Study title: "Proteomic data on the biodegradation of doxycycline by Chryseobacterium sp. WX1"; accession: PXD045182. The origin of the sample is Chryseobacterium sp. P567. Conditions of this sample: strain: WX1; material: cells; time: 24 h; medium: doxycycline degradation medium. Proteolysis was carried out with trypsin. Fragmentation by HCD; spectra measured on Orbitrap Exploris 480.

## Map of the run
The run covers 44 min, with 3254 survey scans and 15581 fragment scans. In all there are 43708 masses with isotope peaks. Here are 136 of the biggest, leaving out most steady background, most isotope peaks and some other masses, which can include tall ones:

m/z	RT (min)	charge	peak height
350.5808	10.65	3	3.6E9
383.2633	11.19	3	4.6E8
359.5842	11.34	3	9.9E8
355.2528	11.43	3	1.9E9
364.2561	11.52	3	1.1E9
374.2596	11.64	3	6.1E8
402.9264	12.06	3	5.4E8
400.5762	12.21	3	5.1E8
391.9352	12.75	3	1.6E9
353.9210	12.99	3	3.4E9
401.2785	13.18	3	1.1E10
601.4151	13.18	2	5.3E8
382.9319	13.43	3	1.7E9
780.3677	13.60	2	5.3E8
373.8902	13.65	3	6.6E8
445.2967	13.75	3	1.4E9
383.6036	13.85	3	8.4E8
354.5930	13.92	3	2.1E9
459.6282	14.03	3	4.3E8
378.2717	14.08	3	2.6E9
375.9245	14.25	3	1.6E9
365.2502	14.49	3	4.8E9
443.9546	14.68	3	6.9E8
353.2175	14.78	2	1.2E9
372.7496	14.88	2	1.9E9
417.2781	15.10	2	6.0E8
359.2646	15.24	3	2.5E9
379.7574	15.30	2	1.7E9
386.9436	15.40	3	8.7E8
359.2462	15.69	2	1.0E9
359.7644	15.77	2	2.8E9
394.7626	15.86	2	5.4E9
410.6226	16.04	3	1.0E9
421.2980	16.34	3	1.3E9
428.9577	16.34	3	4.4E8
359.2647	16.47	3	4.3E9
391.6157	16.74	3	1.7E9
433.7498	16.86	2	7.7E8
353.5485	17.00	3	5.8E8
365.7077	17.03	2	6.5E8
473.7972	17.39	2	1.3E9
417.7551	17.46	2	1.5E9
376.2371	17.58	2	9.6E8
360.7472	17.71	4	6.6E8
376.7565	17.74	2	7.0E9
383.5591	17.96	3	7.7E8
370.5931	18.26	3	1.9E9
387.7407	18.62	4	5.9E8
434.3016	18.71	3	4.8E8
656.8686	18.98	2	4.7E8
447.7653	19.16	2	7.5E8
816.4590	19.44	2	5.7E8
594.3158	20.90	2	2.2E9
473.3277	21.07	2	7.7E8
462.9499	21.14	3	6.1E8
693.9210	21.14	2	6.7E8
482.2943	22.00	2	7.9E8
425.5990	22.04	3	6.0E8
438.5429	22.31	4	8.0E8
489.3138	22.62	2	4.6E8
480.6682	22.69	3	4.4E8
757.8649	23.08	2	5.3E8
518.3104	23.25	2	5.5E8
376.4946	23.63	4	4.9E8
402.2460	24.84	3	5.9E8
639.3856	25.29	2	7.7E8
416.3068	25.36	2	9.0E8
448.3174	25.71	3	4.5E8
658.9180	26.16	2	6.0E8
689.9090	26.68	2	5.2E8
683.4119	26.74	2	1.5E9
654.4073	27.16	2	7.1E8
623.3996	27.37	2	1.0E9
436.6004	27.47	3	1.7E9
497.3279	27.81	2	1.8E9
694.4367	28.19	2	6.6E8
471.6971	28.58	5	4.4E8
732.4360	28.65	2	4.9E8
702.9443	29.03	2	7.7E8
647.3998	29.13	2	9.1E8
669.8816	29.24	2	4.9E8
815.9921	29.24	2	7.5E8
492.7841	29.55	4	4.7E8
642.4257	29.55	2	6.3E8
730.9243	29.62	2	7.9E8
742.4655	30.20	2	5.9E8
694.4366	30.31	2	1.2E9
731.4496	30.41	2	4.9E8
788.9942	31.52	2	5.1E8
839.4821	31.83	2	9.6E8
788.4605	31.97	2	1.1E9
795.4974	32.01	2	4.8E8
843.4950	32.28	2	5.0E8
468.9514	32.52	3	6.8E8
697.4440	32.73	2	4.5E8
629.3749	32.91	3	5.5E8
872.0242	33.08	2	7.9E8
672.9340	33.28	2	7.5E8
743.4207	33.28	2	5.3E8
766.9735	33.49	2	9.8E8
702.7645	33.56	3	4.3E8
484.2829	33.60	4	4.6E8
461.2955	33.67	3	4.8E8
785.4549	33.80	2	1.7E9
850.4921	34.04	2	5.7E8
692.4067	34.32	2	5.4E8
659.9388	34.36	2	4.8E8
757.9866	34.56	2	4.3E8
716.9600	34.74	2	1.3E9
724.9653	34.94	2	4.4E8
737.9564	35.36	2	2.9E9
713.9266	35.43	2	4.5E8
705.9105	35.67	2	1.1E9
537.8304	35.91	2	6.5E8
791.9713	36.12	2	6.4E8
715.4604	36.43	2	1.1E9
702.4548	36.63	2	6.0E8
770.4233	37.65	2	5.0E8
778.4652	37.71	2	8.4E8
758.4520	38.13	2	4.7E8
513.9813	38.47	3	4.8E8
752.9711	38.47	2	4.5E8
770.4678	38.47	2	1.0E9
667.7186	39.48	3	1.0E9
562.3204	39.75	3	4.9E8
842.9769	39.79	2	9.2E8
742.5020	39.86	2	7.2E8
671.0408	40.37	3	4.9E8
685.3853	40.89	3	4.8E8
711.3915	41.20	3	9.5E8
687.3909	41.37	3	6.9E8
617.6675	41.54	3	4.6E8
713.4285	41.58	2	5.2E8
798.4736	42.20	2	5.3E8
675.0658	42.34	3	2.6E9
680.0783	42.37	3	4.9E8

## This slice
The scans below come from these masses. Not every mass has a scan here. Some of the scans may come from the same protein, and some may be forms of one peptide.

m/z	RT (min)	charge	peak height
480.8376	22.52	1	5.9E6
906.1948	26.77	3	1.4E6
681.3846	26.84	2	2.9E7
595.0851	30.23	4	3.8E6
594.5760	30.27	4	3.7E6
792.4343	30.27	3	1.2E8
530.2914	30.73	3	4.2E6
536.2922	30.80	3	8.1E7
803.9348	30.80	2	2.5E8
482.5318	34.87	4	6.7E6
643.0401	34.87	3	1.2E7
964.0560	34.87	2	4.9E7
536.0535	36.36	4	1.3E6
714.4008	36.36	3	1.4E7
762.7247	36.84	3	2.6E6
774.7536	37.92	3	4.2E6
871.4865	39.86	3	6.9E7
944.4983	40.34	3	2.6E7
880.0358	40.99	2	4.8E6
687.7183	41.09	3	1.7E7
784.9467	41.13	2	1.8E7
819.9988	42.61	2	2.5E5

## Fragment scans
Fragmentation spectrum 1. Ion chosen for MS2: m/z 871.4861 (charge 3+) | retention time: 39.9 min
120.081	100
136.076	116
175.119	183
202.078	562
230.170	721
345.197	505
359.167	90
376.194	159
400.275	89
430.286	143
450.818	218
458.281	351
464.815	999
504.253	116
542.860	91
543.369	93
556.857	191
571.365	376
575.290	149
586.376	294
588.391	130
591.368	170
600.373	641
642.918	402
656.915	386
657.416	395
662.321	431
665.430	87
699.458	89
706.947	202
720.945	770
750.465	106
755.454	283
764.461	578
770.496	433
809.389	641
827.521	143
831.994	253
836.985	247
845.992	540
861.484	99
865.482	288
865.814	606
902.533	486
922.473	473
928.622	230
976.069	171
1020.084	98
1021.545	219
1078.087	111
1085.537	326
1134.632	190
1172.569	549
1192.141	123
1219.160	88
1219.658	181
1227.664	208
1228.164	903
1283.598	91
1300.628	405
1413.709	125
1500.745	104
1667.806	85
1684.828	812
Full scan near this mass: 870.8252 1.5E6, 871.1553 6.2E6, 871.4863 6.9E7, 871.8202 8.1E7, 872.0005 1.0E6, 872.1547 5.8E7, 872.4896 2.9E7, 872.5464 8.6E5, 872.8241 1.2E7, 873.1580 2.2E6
Match: [TMT6plex]-DLLK[TMT6plex]PSSIQSYLFSAQGGSR (secure)
From: SusC/RagA family TonB-linked outer membrane protein (EU348_04210, A0A411DJ50, Chryseobacterium indologenes)
Fragment assignments: 464.82 = b4(2+), 1684.83 = y16, 720.95 = b9(2+), 230.17 = whole tag, 600.37 = b7(2+), 809.39 = y8, 865.81 = precursor-NH3(3+), 764.46 = b10(2+), 1172.57 = y11, 845.99 = b11(2+), 345.20 = b1, 902.53 = b12(2+), 922.47 = y9, 662.32 = y7, 1300.63 = y12, 657.42 = b8(2+) isotope, 656.92 = b8(2+), 571.37 = b3, 458.28 = b2, 1085.54 = y10, 865.48 = precursor-H2O(3+), 755.45 = b10-H2O(2+), 836.99 = b11-H2O(2+), 928.62 = b4, 1021.55 = y17(2+), 556.86 = b6(2+), 1134.63 = y19(2+), 175.12 = y1, 976.07 = b13(2+), 591.37 = b7-H2O(2+), 376.19 = y4, 575.29 = y6, 430.29 = a2, 1413.71 = y13, 136.08 = imm. Y, 504.25 = y5, 1078.09 = y18(2+), 1500.75 = y14, 120.08 = imm. F, 543.37 = a3, 1283.60 = y12-NH3, 359.17 = y4-NH3, 1667.81 = y16-NH3

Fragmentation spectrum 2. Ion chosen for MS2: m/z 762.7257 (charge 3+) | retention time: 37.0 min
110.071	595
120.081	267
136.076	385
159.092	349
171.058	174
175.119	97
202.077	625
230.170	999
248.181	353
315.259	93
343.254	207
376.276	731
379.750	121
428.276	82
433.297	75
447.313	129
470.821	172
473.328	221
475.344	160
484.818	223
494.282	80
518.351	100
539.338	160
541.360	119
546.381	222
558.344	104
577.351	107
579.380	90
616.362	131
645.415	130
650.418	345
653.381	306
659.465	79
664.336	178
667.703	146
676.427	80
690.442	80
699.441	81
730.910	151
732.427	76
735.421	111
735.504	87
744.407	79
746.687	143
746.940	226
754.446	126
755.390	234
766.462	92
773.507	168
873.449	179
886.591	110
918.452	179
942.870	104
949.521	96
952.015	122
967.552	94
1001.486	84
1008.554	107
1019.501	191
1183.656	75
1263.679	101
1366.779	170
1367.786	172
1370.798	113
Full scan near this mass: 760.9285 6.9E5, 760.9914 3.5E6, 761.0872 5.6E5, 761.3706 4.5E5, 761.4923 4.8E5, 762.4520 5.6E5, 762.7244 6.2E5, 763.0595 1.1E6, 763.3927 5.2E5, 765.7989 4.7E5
Match: [TMT6plex]-YTFNYTWNNSINYK[TMT6plex] (secure)
From: SusC/RagA family TonB-linked outer membrane protein (EU348_04210, A0A411DJ50, Chryseobacterium indologenes)
Fragment assignments: 230.17 = whole tag, 376.28 = y1, 136.08 = imm. Y, 159.09 = imm. W, 653.38 = y3, 120.08 = imm. F, 755.39 = b4, 1019.50 = b6, 918.45 = b5, 539.34 = y2, 949.52 = y6-H2O, 766.46 = y4, 1001.49 = b6-H2O, 494.28 = b2

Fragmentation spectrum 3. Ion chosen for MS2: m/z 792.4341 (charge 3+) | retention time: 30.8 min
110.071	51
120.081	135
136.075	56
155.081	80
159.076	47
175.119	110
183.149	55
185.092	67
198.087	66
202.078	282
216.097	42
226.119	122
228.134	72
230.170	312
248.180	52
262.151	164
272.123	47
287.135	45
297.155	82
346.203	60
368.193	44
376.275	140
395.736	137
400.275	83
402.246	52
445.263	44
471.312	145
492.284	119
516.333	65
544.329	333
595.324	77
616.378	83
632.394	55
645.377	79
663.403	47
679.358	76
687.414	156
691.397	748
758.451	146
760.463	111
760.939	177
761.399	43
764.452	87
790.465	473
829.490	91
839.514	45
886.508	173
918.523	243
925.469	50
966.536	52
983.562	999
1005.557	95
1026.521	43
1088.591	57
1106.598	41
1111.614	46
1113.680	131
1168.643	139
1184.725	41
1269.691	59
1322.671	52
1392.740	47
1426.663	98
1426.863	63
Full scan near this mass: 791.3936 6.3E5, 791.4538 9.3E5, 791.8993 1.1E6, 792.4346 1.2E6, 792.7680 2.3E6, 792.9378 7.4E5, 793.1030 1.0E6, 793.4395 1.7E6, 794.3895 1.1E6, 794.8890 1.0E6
Match: [TMT6plex]-ASGVFVQSTTGQPGAAATIQVR (secure)
From: SusC/RagA family TonB-linked outer membrane protein (EU348_04210, A0A411DJ50, Chryseobacterium indologenes)
Fragment assignments: 983.56 = y10, 691.40 = b5, 790.47 = b6, 544.33 = b4, 230.17 = whole tag, 918.52 = b7, 886.51 = y9, 687.41 = y6, 758.45 = y7, 1168.64 = y12, 120.08 = imm. F, 226.12 = internal QP, 492.28 = y10(2+), 175.12 = y1, 1005.56 = b8, 829.49 = y8, 616.38 = y5, 297.16 = internal PGAA, 155.08 = internal PG, 228.13 = internal VQ, 198.09 = internal QS-H2O, 516.33 = a4, 1269.69 = y13, 1088.59 = b9-H2O, 966.54 = y10-NH3, 402.25 = y3, 159.08 = internal TG, 1392.74 = b12, 663.40 = a5, 1111.61 = y11, 287.14 = internal TGQ, 445.26 = b3, 368.19 = internal PGAAA, 216.10 = internal QS, 1106.60 = b9

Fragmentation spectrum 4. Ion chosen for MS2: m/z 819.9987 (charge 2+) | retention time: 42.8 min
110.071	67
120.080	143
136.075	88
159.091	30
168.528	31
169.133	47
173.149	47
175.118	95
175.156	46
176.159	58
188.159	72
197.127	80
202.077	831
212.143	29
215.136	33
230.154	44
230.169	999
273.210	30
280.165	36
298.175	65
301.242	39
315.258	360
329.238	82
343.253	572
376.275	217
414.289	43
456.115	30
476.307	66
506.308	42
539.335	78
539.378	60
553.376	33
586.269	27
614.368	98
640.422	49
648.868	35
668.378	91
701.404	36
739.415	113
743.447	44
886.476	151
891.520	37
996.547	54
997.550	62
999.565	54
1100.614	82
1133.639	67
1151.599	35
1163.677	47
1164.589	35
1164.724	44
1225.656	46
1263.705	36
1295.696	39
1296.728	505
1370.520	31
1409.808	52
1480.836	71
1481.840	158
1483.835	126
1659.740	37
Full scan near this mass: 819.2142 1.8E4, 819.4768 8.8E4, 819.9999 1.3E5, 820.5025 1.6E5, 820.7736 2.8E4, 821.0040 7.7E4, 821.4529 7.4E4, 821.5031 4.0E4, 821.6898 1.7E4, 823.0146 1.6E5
Match: [TMT6plex]-IPVTLFAEYK[TMT6plex] (probable)
From: SusC/RagA family TonB-linked outer membrane protein (EU348_04210, A0A411DJ50, Chryseobacterium indologenes)
Fragment assignments: 230.17 = whole tag, 343.25 = b1, 1296.73 = y9, 315.26 = a1, 376.28 = y1, 886.48 = y5, 120.08 = imm. F, 739.42 = y4, 668.38 = y3, 136.08 = imm. Y, 1100.61 = y7, 539.34 = y2, 298.18 = internal PVT, 539.38 = b3, 999.57 = y6, 640.42 = b4, 280.17 = internal PVT-H2O, 1263.71 = b9, 648.87 = y9(2+)

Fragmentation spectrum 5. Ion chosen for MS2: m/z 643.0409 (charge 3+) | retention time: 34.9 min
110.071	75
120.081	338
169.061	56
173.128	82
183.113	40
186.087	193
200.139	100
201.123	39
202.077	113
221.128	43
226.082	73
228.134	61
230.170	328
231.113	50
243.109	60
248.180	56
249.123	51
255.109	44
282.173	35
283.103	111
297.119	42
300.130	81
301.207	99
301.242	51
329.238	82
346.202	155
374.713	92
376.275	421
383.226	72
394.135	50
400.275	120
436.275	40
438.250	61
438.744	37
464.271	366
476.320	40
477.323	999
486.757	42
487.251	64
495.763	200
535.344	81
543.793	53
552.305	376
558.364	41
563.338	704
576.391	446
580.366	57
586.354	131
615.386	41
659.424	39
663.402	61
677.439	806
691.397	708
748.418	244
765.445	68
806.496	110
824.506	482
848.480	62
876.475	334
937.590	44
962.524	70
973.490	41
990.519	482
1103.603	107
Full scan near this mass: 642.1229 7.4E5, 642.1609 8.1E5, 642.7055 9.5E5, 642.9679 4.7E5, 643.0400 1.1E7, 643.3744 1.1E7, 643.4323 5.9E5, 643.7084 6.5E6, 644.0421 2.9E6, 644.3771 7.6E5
Match: [TMT6plex]-AYVQGQNLFTVTK[TMT6plex] (secure)
From: SusC/RagA family TonB-linked outer membrane protein (EU348_04210, A0A411DJ50, Chryseobacterium indologenes)
Fragment assignments: 477.32 = y2, 677.44 = y4, 691.40 = b4, 563.34 = b3, 990.52 = b7, 824.51 = y5, 576.39 = y3, 376.28 = y1, 464.27 = b2, 120.08 = imm. F, 876.48 = b6, 230.17 = whole tag, 748.42 = b5, 186.09 = internal QG, 806.50 = y5-H2O, 1103.60 = b8, 200.14 = internal VQ-CO, 301.21 = b1, 173.13 = internal TV-CO, 300.13 = internal GQN, 535.34 = a3, 962.52 = a7, 848.48 = a6, 663.40 = a4, 228.13 = internal VQ, 243.11 = internal QN, 249.12 = internal FT, 231.11 = internal FT-H2O, 937.59 = y6, 221.13 = internal FT-CO, 973.49 = b7-NH3, 183.11 = internal TV-H2O, 436.28 = a2, 659.42 = y4-H2O, 201.12 = internal TV

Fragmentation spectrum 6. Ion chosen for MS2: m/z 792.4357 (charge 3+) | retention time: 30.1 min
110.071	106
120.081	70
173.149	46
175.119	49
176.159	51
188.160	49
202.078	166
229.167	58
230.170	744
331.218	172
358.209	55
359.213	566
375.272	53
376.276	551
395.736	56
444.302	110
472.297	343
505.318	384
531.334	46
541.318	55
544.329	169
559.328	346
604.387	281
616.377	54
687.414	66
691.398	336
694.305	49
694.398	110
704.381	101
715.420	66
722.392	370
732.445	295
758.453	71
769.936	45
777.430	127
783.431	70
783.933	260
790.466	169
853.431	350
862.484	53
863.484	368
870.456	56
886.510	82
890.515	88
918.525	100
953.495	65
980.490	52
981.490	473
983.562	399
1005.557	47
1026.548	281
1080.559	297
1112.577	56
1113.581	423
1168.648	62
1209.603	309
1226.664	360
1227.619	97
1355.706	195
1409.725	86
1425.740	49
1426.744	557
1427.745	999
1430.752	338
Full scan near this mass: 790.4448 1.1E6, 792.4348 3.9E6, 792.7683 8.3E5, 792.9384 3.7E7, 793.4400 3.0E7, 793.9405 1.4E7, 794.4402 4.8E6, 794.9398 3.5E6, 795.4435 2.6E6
Same precursor as scan 3. The peaks in common include scan 3's b8, y1, y5, y6, y7, y9, y10 and y12.
Match: [TMT6plex]-ASGVFVQSTTGQPGAAATIQVR (probable)
From: SusC/RagA family TonB-linked outer membrane protein (EU348_04210, A0A411DJ50, Chryseobacterium indologenes)
Fragment assignments: 230.17 = whole tag, 983.56 = y10, 691.40 = b5, 790.47 = b6, 544.33 = b4, 918.53 = b7, 886.51 = y9, 758.45 = y7, 120.08 = imm. F, 687.41 = y6, 1168.65 = y12, 616.38 = y5, 175.12 = y1, 1005.56 = b8

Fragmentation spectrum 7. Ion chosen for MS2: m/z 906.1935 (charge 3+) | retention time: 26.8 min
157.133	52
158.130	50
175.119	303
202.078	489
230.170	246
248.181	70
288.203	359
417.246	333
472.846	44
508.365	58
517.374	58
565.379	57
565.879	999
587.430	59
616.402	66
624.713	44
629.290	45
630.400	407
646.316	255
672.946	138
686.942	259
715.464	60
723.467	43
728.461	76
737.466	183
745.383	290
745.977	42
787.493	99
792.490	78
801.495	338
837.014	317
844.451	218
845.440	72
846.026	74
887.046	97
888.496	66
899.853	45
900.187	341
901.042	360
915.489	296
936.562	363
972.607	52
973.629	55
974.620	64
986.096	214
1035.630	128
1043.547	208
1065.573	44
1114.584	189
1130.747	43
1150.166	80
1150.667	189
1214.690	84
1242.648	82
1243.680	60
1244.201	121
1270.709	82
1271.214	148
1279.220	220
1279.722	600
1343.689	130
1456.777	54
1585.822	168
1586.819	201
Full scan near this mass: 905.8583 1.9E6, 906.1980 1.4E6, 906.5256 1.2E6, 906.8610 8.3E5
Match: [TMT6plex]-K[TMT6plex]K[TMT6plex]ADEITQAQAVVGGDEIR selected as M+1 (secure)
From: SusC/RagA family TonB-linked outer membrane protein (EU348_04210, A0A411DJ50, Chryseobacterium indologenes)
Fragment assignments: 565.88 = b4(2+), 630.40 = b5(2+), 936.56 = b11(2+), 901.04 = b10(2+), 288.20 = y2, 900.19 = precursor-NH3(3+), 801.50 = b8(2+), 417.25 = y3, 837.01 = b9(2+), 175.12 = y1, 915.49 = y9, 745.38 = y7, 686.94 = b6(2+), 646.32 = y6, 230.17 = whole tag, 844.45 = y8, 986.10 = b12(2+), 1043.55 = y10, 1586.82 = y15 isotope, 1114.58 = y11, 1150.67 = b16(2+) isotope, 737.47 = b7(2+), 1585.82 = y15, 1343.69 = y13, 1035.63 = b13(2+), 1214.69 = b17(2+), 1242.65 = y12, 1150.17 = b16(2+), 792.49 = b8-H2O(2+), 728.46 = b7-H2O(2+), 587.43 = b1, 508.37 = b3(2+), 1456.78 = y14, 899.85 = precursor-H2O(3+), 629.29 = y6-NH3, 472.85 = b2(2+), 1130.75 = b4

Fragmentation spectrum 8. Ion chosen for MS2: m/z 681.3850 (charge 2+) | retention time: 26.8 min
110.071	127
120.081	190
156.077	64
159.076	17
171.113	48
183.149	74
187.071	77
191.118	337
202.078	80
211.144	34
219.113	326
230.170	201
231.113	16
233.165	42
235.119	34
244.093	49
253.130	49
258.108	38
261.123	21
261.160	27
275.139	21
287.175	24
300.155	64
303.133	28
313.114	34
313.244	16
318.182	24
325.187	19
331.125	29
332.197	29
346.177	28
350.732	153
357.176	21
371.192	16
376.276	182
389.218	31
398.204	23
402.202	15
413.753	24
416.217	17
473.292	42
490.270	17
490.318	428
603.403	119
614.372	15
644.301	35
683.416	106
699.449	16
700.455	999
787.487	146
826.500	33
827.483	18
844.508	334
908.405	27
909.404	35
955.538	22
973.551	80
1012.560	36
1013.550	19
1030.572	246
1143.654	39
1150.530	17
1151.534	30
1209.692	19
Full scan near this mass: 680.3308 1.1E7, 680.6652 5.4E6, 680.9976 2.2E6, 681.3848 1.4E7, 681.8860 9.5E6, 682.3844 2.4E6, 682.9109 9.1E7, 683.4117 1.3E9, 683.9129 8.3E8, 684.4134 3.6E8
Match: AFLGEGSPINK[TMT6plex] (secure)
From: SusC/RagA family TonB-linked outer membrane protein (EU348_04210, A0A411DJ50, Chryseobacterium indologenes)
Fragment assignments: 700.46 = y4, 490.32 = y2, 191.12 = a2, 844.51 = y6, 219.11 = b2, 1030.57 = y8, 230.17 = whole tag, 120.08 = imm. F, 376.28 = y1, 787.49 = y5, 603.40 = y3, 973.55 = y7, 187.07 = internal GE, 183.15 = internal PI-CO, 300.16 = internal LGE, 244.09 = internal GEG, 171.11 = internal LG, 473.29 = y2-NH3, 233.17 = internal FL-CO, 1143.65 = y9, 1012.56 = y8-H2O, 644.30 = b7-H2O, 211.14 = internal PI, 826.50 = y6-H2O, 389.22 = b4, 331.13 = internal GEGS, 332.20 = b3, 261.16 = internal FL, 413.75 = y6-H2O(2+), 318.18 = internal FLG, 955.54 = y7-H2O, 357.18 = internal LGEG, 1013.55 = y8-NH3, 325.19 = internal PIN, 827.48 = y6-NH3, 159.08 = internal GE-CO

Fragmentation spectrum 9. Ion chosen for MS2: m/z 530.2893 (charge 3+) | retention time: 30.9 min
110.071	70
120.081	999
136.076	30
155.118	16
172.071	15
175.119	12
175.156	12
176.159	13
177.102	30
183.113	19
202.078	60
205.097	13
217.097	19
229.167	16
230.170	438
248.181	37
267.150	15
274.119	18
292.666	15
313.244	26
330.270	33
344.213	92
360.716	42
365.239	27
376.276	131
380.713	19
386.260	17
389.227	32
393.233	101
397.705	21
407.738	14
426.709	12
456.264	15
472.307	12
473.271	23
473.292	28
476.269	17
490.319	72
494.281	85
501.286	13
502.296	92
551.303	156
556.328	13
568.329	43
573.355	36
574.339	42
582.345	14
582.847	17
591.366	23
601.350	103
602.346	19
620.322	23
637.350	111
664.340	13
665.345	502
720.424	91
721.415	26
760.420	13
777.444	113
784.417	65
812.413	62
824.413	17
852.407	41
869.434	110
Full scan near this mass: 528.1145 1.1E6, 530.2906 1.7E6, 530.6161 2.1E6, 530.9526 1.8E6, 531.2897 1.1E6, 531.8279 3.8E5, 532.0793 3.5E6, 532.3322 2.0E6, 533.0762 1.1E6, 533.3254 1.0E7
Match: [TMT6plex]-YTGNFGFT[Dehydrated]NK[TMT6plex] (favoured)
From: SusC/RagA family TonB-linked outer membrane protein (EU348_04210, A0A411DJ50, Chryseobacterium indologenes), if the peptide is right
Fragment assignments: 120.08 = imm. F, 665.35 = b4, 230.17 = whole tag, 551.30 = b3, 376.28 = y1, 777.44 = y5, 637.35 = a4, 869.43 = b6, 393.23 = b1, 720.42 = y4, 494.28 = b2, 490.32 = y2, 784.42 = a5, 812.41 = b5, 360.72 = y4(2+), 852.41 = b6-NH3, 573.36 = y3, 389.23 = y5(2+), 136.08 = imm. Y, 177.10 = internal FG-CO, 473.29 = y2-NH3, 365.24 = a1, 380.71 = y5-NH3(2+), 476.27 = b2-H2O, 172.07 = internal GN, 556.33 = y3-NH3, 205.10 = internal FG, 760.42 = y5-NH3, 472.31 = y2-H2O

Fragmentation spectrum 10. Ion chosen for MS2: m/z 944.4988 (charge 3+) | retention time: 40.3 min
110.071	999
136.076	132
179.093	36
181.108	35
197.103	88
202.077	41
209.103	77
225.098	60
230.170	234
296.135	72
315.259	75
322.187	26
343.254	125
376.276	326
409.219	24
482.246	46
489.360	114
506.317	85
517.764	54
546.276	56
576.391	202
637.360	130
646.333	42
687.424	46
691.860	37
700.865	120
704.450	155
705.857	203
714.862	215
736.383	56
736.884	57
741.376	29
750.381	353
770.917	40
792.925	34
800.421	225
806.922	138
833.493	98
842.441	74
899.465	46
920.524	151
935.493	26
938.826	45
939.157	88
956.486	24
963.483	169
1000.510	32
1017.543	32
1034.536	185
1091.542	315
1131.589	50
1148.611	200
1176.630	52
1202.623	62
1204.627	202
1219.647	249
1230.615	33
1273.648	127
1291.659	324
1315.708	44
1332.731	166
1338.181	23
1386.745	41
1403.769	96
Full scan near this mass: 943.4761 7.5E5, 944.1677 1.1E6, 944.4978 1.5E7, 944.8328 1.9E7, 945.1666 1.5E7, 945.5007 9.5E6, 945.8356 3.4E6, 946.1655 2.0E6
Match: none found

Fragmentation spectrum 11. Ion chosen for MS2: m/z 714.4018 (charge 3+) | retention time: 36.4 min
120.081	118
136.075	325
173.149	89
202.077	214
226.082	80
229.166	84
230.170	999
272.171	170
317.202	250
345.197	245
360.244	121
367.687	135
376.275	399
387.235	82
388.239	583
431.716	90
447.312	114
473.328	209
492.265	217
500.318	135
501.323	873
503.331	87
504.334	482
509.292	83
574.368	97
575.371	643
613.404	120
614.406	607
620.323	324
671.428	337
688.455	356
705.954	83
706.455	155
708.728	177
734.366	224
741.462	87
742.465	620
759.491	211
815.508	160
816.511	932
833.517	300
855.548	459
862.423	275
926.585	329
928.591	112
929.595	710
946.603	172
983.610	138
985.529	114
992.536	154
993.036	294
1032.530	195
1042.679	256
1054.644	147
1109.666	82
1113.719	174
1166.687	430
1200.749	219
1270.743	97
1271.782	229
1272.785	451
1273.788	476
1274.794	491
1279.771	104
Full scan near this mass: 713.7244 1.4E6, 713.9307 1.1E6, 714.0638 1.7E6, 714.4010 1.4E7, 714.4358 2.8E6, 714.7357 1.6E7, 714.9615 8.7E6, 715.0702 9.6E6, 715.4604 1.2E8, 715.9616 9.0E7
Match: [TMT6plex]-DFQNQLGYLGFK[TMT6plex]PR (secure)
From: SusC/RagA family TonB-linked outer membrane protein (EU348_04210, A0A411DJ50, Chryseobacterium indologenes)
Fragment assignments: 230.17 = whole tag, 1166.69 = y8, 136.08 = imm. Y, 620.32 = b3, 833.52 = y5, 862.42 = b5, 317.20 = a1, 345.20 = b1, 734.37 = b4, 492.27 = b2, 1032.53 = b7, 708.73 = precursor-NH3(3+), 946.60 = y6, 272.17 = y2, 120.08 = imm. F, 1279.77 = y9, 1109.67 = y7

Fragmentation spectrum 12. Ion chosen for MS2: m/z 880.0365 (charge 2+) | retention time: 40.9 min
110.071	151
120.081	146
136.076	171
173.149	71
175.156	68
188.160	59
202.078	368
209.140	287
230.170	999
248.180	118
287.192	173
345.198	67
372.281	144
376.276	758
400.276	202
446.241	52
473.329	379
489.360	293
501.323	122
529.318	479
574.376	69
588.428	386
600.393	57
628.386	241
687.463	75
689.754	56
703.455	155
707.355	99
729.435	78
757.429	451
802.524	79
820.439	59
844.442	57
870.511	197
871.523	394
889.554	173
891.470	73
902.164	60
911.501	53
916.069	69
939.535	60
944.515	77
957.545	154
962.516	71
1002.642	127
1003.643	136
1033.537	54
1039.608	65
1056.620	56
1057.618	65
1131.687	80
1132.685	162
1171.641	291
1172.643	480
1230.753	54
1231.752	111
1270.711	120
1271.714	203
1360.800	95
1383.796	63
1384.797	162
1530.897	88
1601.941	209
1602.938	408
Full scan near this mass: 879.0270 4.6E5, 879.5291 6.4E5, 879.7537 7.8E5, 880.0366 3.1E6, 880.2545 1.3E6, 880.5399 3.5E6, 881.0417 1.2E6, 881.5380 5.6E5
Match: [TMT6plex]-GLEVELSVDVIK[TMT6plex] (uncertain); or [TMT6plex]-GLEVELSVDVLK[TMT6plex] (outside chance)
The sequence fits with Ile and with Leu.
From: SusC/RagA family TonB-linked outer membrane protein (EU348_04210, A0A411DJ50, Chryseobacterium indologenes)
Fragment assignments under the best match: 230.17 = whole tag, 376.28 = y1, 529.32 = b3, 757.43 = b5, 871.52 = precursor-NH3(2+), 588.43 = y3, 489.36 = y2, 1171.64 = b9, 628.39 = b4, 400.28 = b2, 870.51 = b6, 287.19 = b1, 889.55 = y6, 703.46 = y4, 957.55 = b7, 372.28 = a2, 1003.64 = y7 isotope, 1002.64 = y7, 501.32 = a3, 1270.71 = b10, 1131.69 = y8, 802.52 = y5, 729.44 = a5, 1057.62 = b8 isotope, 1383.80 = b11, 939.54 = b7-H2O, 600.39 = a4, 1056.62 = b8, 1230.75 = y9

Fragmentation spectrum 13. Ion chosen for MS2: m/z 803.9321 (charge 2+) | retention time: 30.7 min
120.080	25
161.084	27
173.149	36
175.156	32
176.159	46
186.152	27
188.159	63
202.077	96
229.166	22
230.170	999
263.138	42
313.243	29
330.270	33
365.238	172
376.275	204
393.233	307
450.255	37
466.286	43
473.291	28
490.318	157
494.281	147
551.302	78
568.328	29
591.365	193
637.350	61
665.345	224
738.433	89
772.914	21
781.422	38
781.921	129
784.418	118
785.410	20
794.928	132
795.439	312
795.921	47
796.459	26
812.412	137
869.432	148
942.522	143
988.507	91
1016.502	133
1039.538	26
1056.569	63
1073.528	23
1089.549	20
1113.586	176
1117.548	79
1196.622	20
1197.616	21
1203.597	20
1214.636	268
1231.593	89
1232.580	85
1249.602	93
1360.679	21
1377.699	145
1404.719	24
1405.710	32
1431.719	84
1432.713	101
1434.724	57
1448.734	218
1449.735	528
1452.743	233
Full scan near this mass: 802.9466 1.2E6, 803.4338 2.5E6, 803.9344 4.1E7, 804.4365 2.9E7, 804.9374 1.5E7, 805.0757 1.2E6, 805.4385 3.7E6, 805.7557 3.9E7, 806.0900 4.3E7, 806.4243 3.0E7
Match: [TMT6plex]-YTGNFGFTNK[TMT6plex] (secure)
From: SusC/RagA family TonB-linked outer membrane protein (EU348_04210, A0A411DJ50, Chryseobacterium indologenes)
Fragment assignments: 230.17 = whole tag, 393.23 = b1, 1214.64 = y9, 665.35 = b4, 376.28 = y1, 591.37 = y3, 1113.59 = y8, 365.24 = a1, 490.32 = y2, 869.43 = b6, 494.28 = b2, 942.52 = y6, 812.41 = b5, 1016.50 = b7, 794.93 = precursor-H2O(2+), 784.42 = a5, 988.51 = a7, 1231.59 = b9, 738.43 = y4, 1117.55 = b8, 551.30 = b3, 1056.57 = y7, 637.35 = a4, 466.29 = a2, 473.29 = y2-NH3, 1039.54 = y7-NH3, 120.08 = imm. F, 1197.62 = y9-NH3, 1089.55 = a8, 1203.60 = a9, 1196.62 = y9-H2O

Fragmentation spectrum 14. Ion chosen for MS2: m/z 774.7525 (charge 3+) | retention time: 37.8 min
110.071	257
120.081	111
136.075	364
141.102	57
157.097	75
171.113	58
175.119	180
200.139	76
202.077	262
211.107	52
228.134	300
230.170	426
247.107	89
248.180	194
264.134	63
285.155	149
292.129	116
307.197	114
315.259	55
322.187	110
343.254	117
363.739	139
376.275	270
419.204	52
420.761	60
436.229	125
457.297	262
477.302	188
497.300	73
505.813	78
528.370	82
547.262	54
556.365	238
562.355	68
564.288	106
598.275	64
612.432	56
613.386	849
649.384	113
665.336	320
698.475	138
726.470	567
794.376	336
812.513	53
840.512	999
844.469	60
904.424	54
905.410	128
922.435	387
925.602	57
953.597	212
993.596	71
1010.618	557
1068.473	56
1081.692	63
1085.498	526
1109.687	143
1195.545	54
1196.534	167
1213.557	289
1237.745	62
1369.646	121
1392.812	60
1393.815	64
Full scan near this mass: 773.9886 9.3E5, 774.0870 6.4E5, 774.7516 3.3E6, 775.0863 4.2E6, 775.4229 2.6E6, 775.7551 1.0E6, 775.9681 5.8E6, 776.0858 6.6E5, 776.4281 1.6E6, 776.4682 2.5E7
Match: [TMT6plex]-LNVGINLGVQYQETQNFR (secure)
From: SusC/RagA family TonB-linked outer membrane protein (EU348_04210, A0A411DJ50, Chryseobacterium indologenes)
Fragment assignments: 840.51 = b6, 613.39 = b4, 726.47 = b5, 1010.62 = b8, 1085.50 = y8, 230.17 = whole tag, 922.44 = y7, 136.08 = imm. Y, 794.38 = y6, 665.34 = y5, 228.13 = internal IN, 1213.56 = y9, 457.30 = b2, 556.37 = b3, 953.60 = b7, 175.12 = y1, 1196.53 = y9-NH3, 285.16 = internal GIN, 1109.69 = b9, 698.48 = a5, 905.41 = y7-NH3, 436.23 = y3, 1369.65 = y11, 343.25 = b1, 292.13 = internal QY, 120.08 = imm. F, 322.19 = y2, 564.29 = y4, 528.37 = a3, 200.14 = internal IN-CO, 157.10 = internal VG, 993.60 = b8-NH3, 598.28 = y9-H2O(2+), 1081.69 = a9, 264.13 = internal QY-CO, 1237.75 = b10, 171.11 = internal GI, 925.60 = a7, 1068.47 = y8-NH3, 315.26 = a1, 904.42 = y7-H2O, 547.26 = y4-NH3, 1195.55 = y9-H2O, 812.51 = a6, 419.20 = y3-NH3

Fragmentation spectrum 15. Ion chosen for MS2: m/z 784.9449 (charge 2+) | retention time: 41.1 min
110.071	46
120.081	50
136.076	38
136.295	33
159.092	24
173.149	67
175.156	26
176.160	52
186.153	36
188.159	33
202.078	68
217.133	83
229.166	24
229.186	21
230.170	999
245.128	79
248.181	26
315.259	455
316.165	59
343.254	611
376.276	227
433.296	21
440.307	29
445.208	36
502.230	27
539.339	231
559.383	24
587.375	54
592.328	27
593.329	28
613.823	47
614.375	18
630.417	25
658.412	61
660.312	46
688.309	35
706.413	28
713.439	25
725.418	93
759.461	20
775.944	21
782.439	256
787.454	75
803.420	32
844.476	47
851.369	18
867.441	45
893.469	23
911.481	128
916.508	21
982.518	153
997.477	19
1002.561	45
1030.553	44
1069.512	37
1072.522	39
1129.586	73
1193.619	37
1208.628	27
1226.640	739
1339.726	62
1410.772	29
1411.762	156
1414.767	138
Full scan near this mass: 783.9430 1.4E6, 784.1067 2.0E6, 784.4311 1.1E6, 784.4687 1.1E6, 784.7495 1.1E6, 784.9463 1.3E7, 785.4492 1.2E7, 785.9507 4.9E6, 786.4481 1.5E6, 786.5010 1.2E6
Match: [TMT6plex]-LPFAEGWYK[TMT6plex] (secure)
From: a variant or close relative of Uncharacterized protein (EU348_02745, A0A411DIC2, Chryseobacterium indologenes)
Fragment assignments: 230.17 = whole tag, 1226.64 = y8, 343.25 = b1, 315.26 = a1, 782.44 = y4, 539.34 = y2, 376.28 = y1, 982.52 = y6, 911.48 = y5, 725.42 = y3, 217.13 = internal PF-CO, 245.13 = internal PF, 787.45 = b5, 1129.59 = y7, 658.41 = b4, 316.17 = internal PFA, 587.38 = b3, 120.08 = imm. F, 613.82 = y8(2+), 844.48 = b6, 1002.56 = a7, 1030.55 = b7, 136.08 = imm. Y, 1193.62 = b8, 445.21 = internal PFAE, 688.31 = internal PFAEGW, 440.31 = b2, 1208.63 = y8-H2O, 502.23 = internal PFAEG, 630.42 = a4, 159.09 = imm. W, 559.38 = a3, 893.47 = y5-H2O, 775.94 = precursor-H2O(2+), 759.46 = a5

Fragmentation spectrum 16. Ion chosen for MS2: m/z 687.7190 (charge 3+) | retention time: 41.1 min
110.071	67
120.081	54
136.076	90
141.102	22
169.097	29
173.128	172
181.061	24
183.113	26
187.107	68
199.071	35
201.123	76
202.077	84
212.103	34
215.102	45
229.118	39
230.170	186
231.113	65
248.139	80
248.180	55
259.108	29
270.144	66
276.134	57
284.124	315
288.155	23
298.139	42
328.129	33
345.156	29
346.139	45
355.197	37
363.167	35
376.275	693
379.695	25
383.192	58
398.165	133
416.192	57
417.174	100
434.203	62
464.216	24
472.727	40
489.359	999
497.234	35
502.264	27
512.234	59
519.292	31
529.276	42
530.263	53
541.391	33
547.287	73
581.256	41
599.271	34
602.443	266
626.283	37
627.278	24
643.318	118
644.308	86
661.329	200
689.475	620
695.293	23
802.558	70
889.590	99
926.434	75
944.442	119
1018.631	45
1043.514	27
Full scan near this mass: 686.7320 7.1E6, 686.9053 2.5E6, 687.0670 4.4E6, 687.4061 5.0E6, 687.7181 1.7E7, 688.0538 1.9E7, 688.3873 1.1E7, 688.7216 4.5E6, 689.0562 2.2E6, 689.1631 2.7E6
Match: QFSAINPADVESISILK[TMT6plex] (secure)
From: SusC/RagA family TonB-linked outer membrane protein (EU348_04210, A0A411DJ50, Chryseobacterium indologenes)
Fragment assignments: 489.36 = y2, 376.28 = y1, 689.48 = y4, 284.12 = internal PAD, 602.44 = y3, 661.33 = b6, 230.17 = whole tag, 173.13 = internal SI-CO, 398.17 = internal NPAD, 944.44 = b9, 643.32 = b6-H2O, 417.17 = b4-NH3, 889.59 = y6, 644.31 = b6-NH3, 248.14 = a2, 201.12 = internal SI, 926.43 = b9-H2O, 547.29 = b5, 802.56 = y5, 187.11 = internal DV-CO, 270.14 = internal SIS-H2O, 434.20 = b4, 512.23 = internal PADVE, 383.19 = internal PADV, 416.19 = b4-H2O, 276.13 = b2, 120.08 = imm. F, 530.26 = b5-NH3, 1018.63 = y7, 346.14 = b3-NH3, 215.10 = internal DV, 529.28 = b5-H2O, 229.12 = internal VE, 363.17 = b3, 599.27 = internal PADVES, 212.10 = internal NP, 519.29 = a5, 259.11 = b2-NH3, 345.16 = b3-H2O, 169.10 = internal PA, 1043.51 = b10, 183.11 = internal SI-H2O, 288.16 = internal SIS, 141.10 = internal PA-CO

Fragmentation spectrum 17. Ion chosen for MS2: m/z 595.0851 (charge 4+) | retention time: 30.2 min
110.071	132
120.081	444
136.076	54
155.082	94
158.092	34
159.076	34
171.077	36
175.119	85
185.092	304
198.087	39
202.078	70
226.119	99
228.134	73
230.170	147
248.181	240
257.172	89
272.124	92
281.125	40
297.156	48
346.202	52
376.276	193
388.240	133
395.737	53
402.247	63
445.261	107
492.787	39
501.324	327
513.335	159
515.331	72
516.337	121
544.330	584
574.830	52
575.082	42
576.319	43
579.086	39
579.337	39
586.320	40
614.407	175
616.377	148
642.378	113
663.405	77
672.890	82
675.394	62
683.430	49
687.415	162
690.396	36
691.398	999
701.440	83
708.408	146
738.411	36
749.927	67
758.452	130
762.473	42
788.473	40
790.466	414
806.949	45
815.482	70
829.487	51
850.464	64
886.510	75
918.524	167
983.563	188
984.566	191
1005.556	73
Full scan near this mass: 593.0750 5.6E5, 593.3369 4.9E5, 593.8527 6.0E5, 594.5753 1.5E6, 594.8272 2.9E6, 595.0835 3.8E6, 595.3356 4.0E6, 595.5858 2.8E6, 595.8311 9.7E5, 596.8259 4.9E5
Match: [TMT6plex]-ASGVFVQSTTGQPGAAATIQVR selected as M+2 (probable)
From: SusC/RagA family TonB-linked outer membrane protein (EU348_04210, A0A411DJ50, Chryseobacterium indologenes)
Fragment assignments: 691.40 = b5, 544.33 = b4, 120.08 = imm. F, 790.47 = b6, 984.57 = y10 isotope, 983.56 = y10, 918.52 = b7, 687.42 = y6, 616.38 = y5, 230.17 = whole tag, 388.24 = b2, 758.45 = y7, 516.34 = a4, 445.26 = b3, 226.12 = internal QP, 155.08 = internal PG, 175.12 = y1, 663.41 = a5, 886.51 = y9, 1005.56 = b8, 228.13 = internal VQ, 515.33 = y4, 402.25 = y3, 829.49 = y8, 297.16 = internal PGAA, 762.47 = a6, 159.08 = internal TG, 158.09 = y1-NH3

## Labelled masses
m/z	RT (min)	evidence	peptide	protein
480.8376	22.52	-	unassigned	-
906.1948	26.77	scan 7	[TMT6plex]-K[TMT6plex]K[TMT6plex]ADEITQAQAVVGGDEIR selected as M+1	SusC/RagA family TonB-linked outer membrane protein (A0A411DJ50)
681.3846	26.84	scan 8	AFLGEGSPINK[TMT6plex]	SusC/RagA family TonB-linked outer membrane protein (A0A411DJ50)
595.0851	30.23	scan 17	[TMT6plex]-ASGVFVQSTTGQPGAAATIQVR selected as M+2	SusC/RagA family TonB-linked outer membrane protein (A0A411DJ50)
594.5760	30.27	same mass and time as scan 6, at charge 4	[TMT6plex]-ASGVFVQSTTGQPGAAATIQVR	SusC/RagA family TonB-linked outer membrane protein (A0A411DJ50)
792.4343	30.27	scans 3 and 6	[TMT6plex]-ASGVFVQSTTGQPGAAATIQVR	SusC/RagA family TonB-linked outer membrane protein (A0A411DJ50)
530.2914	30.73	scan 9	[TMT6plex]-YTGNFGFT[Dehydrated]NK[TMT6plex] (uncertain)	SusC/RagA family TonB-linked outer membrane protein (A0A411DJ50), if the peptide is right
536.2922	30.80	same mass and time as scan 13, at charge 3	[TMT6plex]-YTGNFGFTNK[TMT6plex]	SusC/RagA family TonB-linked outer membrane protein (A0A411DJ50)
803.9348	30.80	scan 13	[TMT6plex]-YTGNFGFTNK[TMT6plex]	SusC/RagA family TonB-linked outer membrane protein (A0A411DJ50)
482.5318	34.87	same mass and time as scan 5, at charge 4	[TMT6plex]-AYVQGQNLFTVTK[TMT6plex]	SusC/RagA family TonB-linked outer membrane protein (A0A411DJ50)
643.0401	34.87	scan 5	[TMT6plex]-AYVQGQNLFTVTK[TMT6plex]	SusC/RagA family TonB-linked outer membrane protein (A0A411DJ50)
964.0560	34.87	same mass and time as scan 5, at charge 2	[TMT6plex]-AYVQGQNLFTVTK[TMT6plex]	SusC/RagA family TonB-linked outer membrane protein (A0A411DJ50)
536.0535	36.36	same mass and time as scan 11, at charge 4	[TMT6plex]-DFQNQLGYLGFK[TMT6plex]PR	SusC/RagA family TonB-linked outer membrane protein (A0A411DJ50)
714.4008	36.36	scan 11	[TMT6plex]-DFQNQLGYLGFK[TMT6plex]PR	SusC/RagA family TonB-linked outer membrane protein (A0A411DJ50)
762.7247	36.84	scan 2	[TMT6plex]-YTFNYTWNNSINYK[TMT6plex]	SusC/RagA family TonB-linked outer membrane protein (A0A411DJ50)
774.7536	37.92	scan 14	[TMT6plex]-LNVGINLGVQYQETQNFR	SusC/RagA family TonB-linked outer membrane protein (A0A411DJ50)
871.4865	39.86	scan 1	[TMT6plex]-DLLK[TMT6plex]PSSIQSYLFSAQGGSR	SusC/RagA family TonB-linked outer membrane protein (A0A411DJ50)
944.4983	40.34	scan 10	unassigned	-
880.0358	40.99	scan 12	[TMT6plex]-GLEVELSVDVIK[TMT6plex] (I or L uncertain)	SusC/RagA family TonB-linked outer membrane protein (A0A411DJ50)
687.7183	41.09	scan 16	QFSAINPADVESISILK[TMT6plex]	SusC/RagA family TonB-linked outer membrane protein (A0A411DJ50)
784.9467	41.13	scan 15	[TMT6plex]-LPFAEGWYK[TMT6plex]	a variant or close relative of Uncharacterized protein (A0A411DIC2)
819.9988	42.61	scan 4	[TMT6plex]-IPVTLFAEYK[TMT6plex]	SusC/RagA family TonB-linked outer membrane protein (A0A411DJ50)

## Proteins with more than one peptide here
- Scans 1, 2, 3, 4, 5, 6, 7, 8, 11, 12, 13, 14, 16 and 17: 12 peptides of SusC/RagA family TonB-linked outer membrane protein (EU348_04210, A0A411DJ50, Chryseobacterium indologenes). These scans cover residues 47-65, 81-102, 126-142, 200-213, 231-250, 276-285, 290-307, 361-370, 418-431, 664-675, 864-874 and 877-889 of its 931 residues. Scan 9 may belong here too.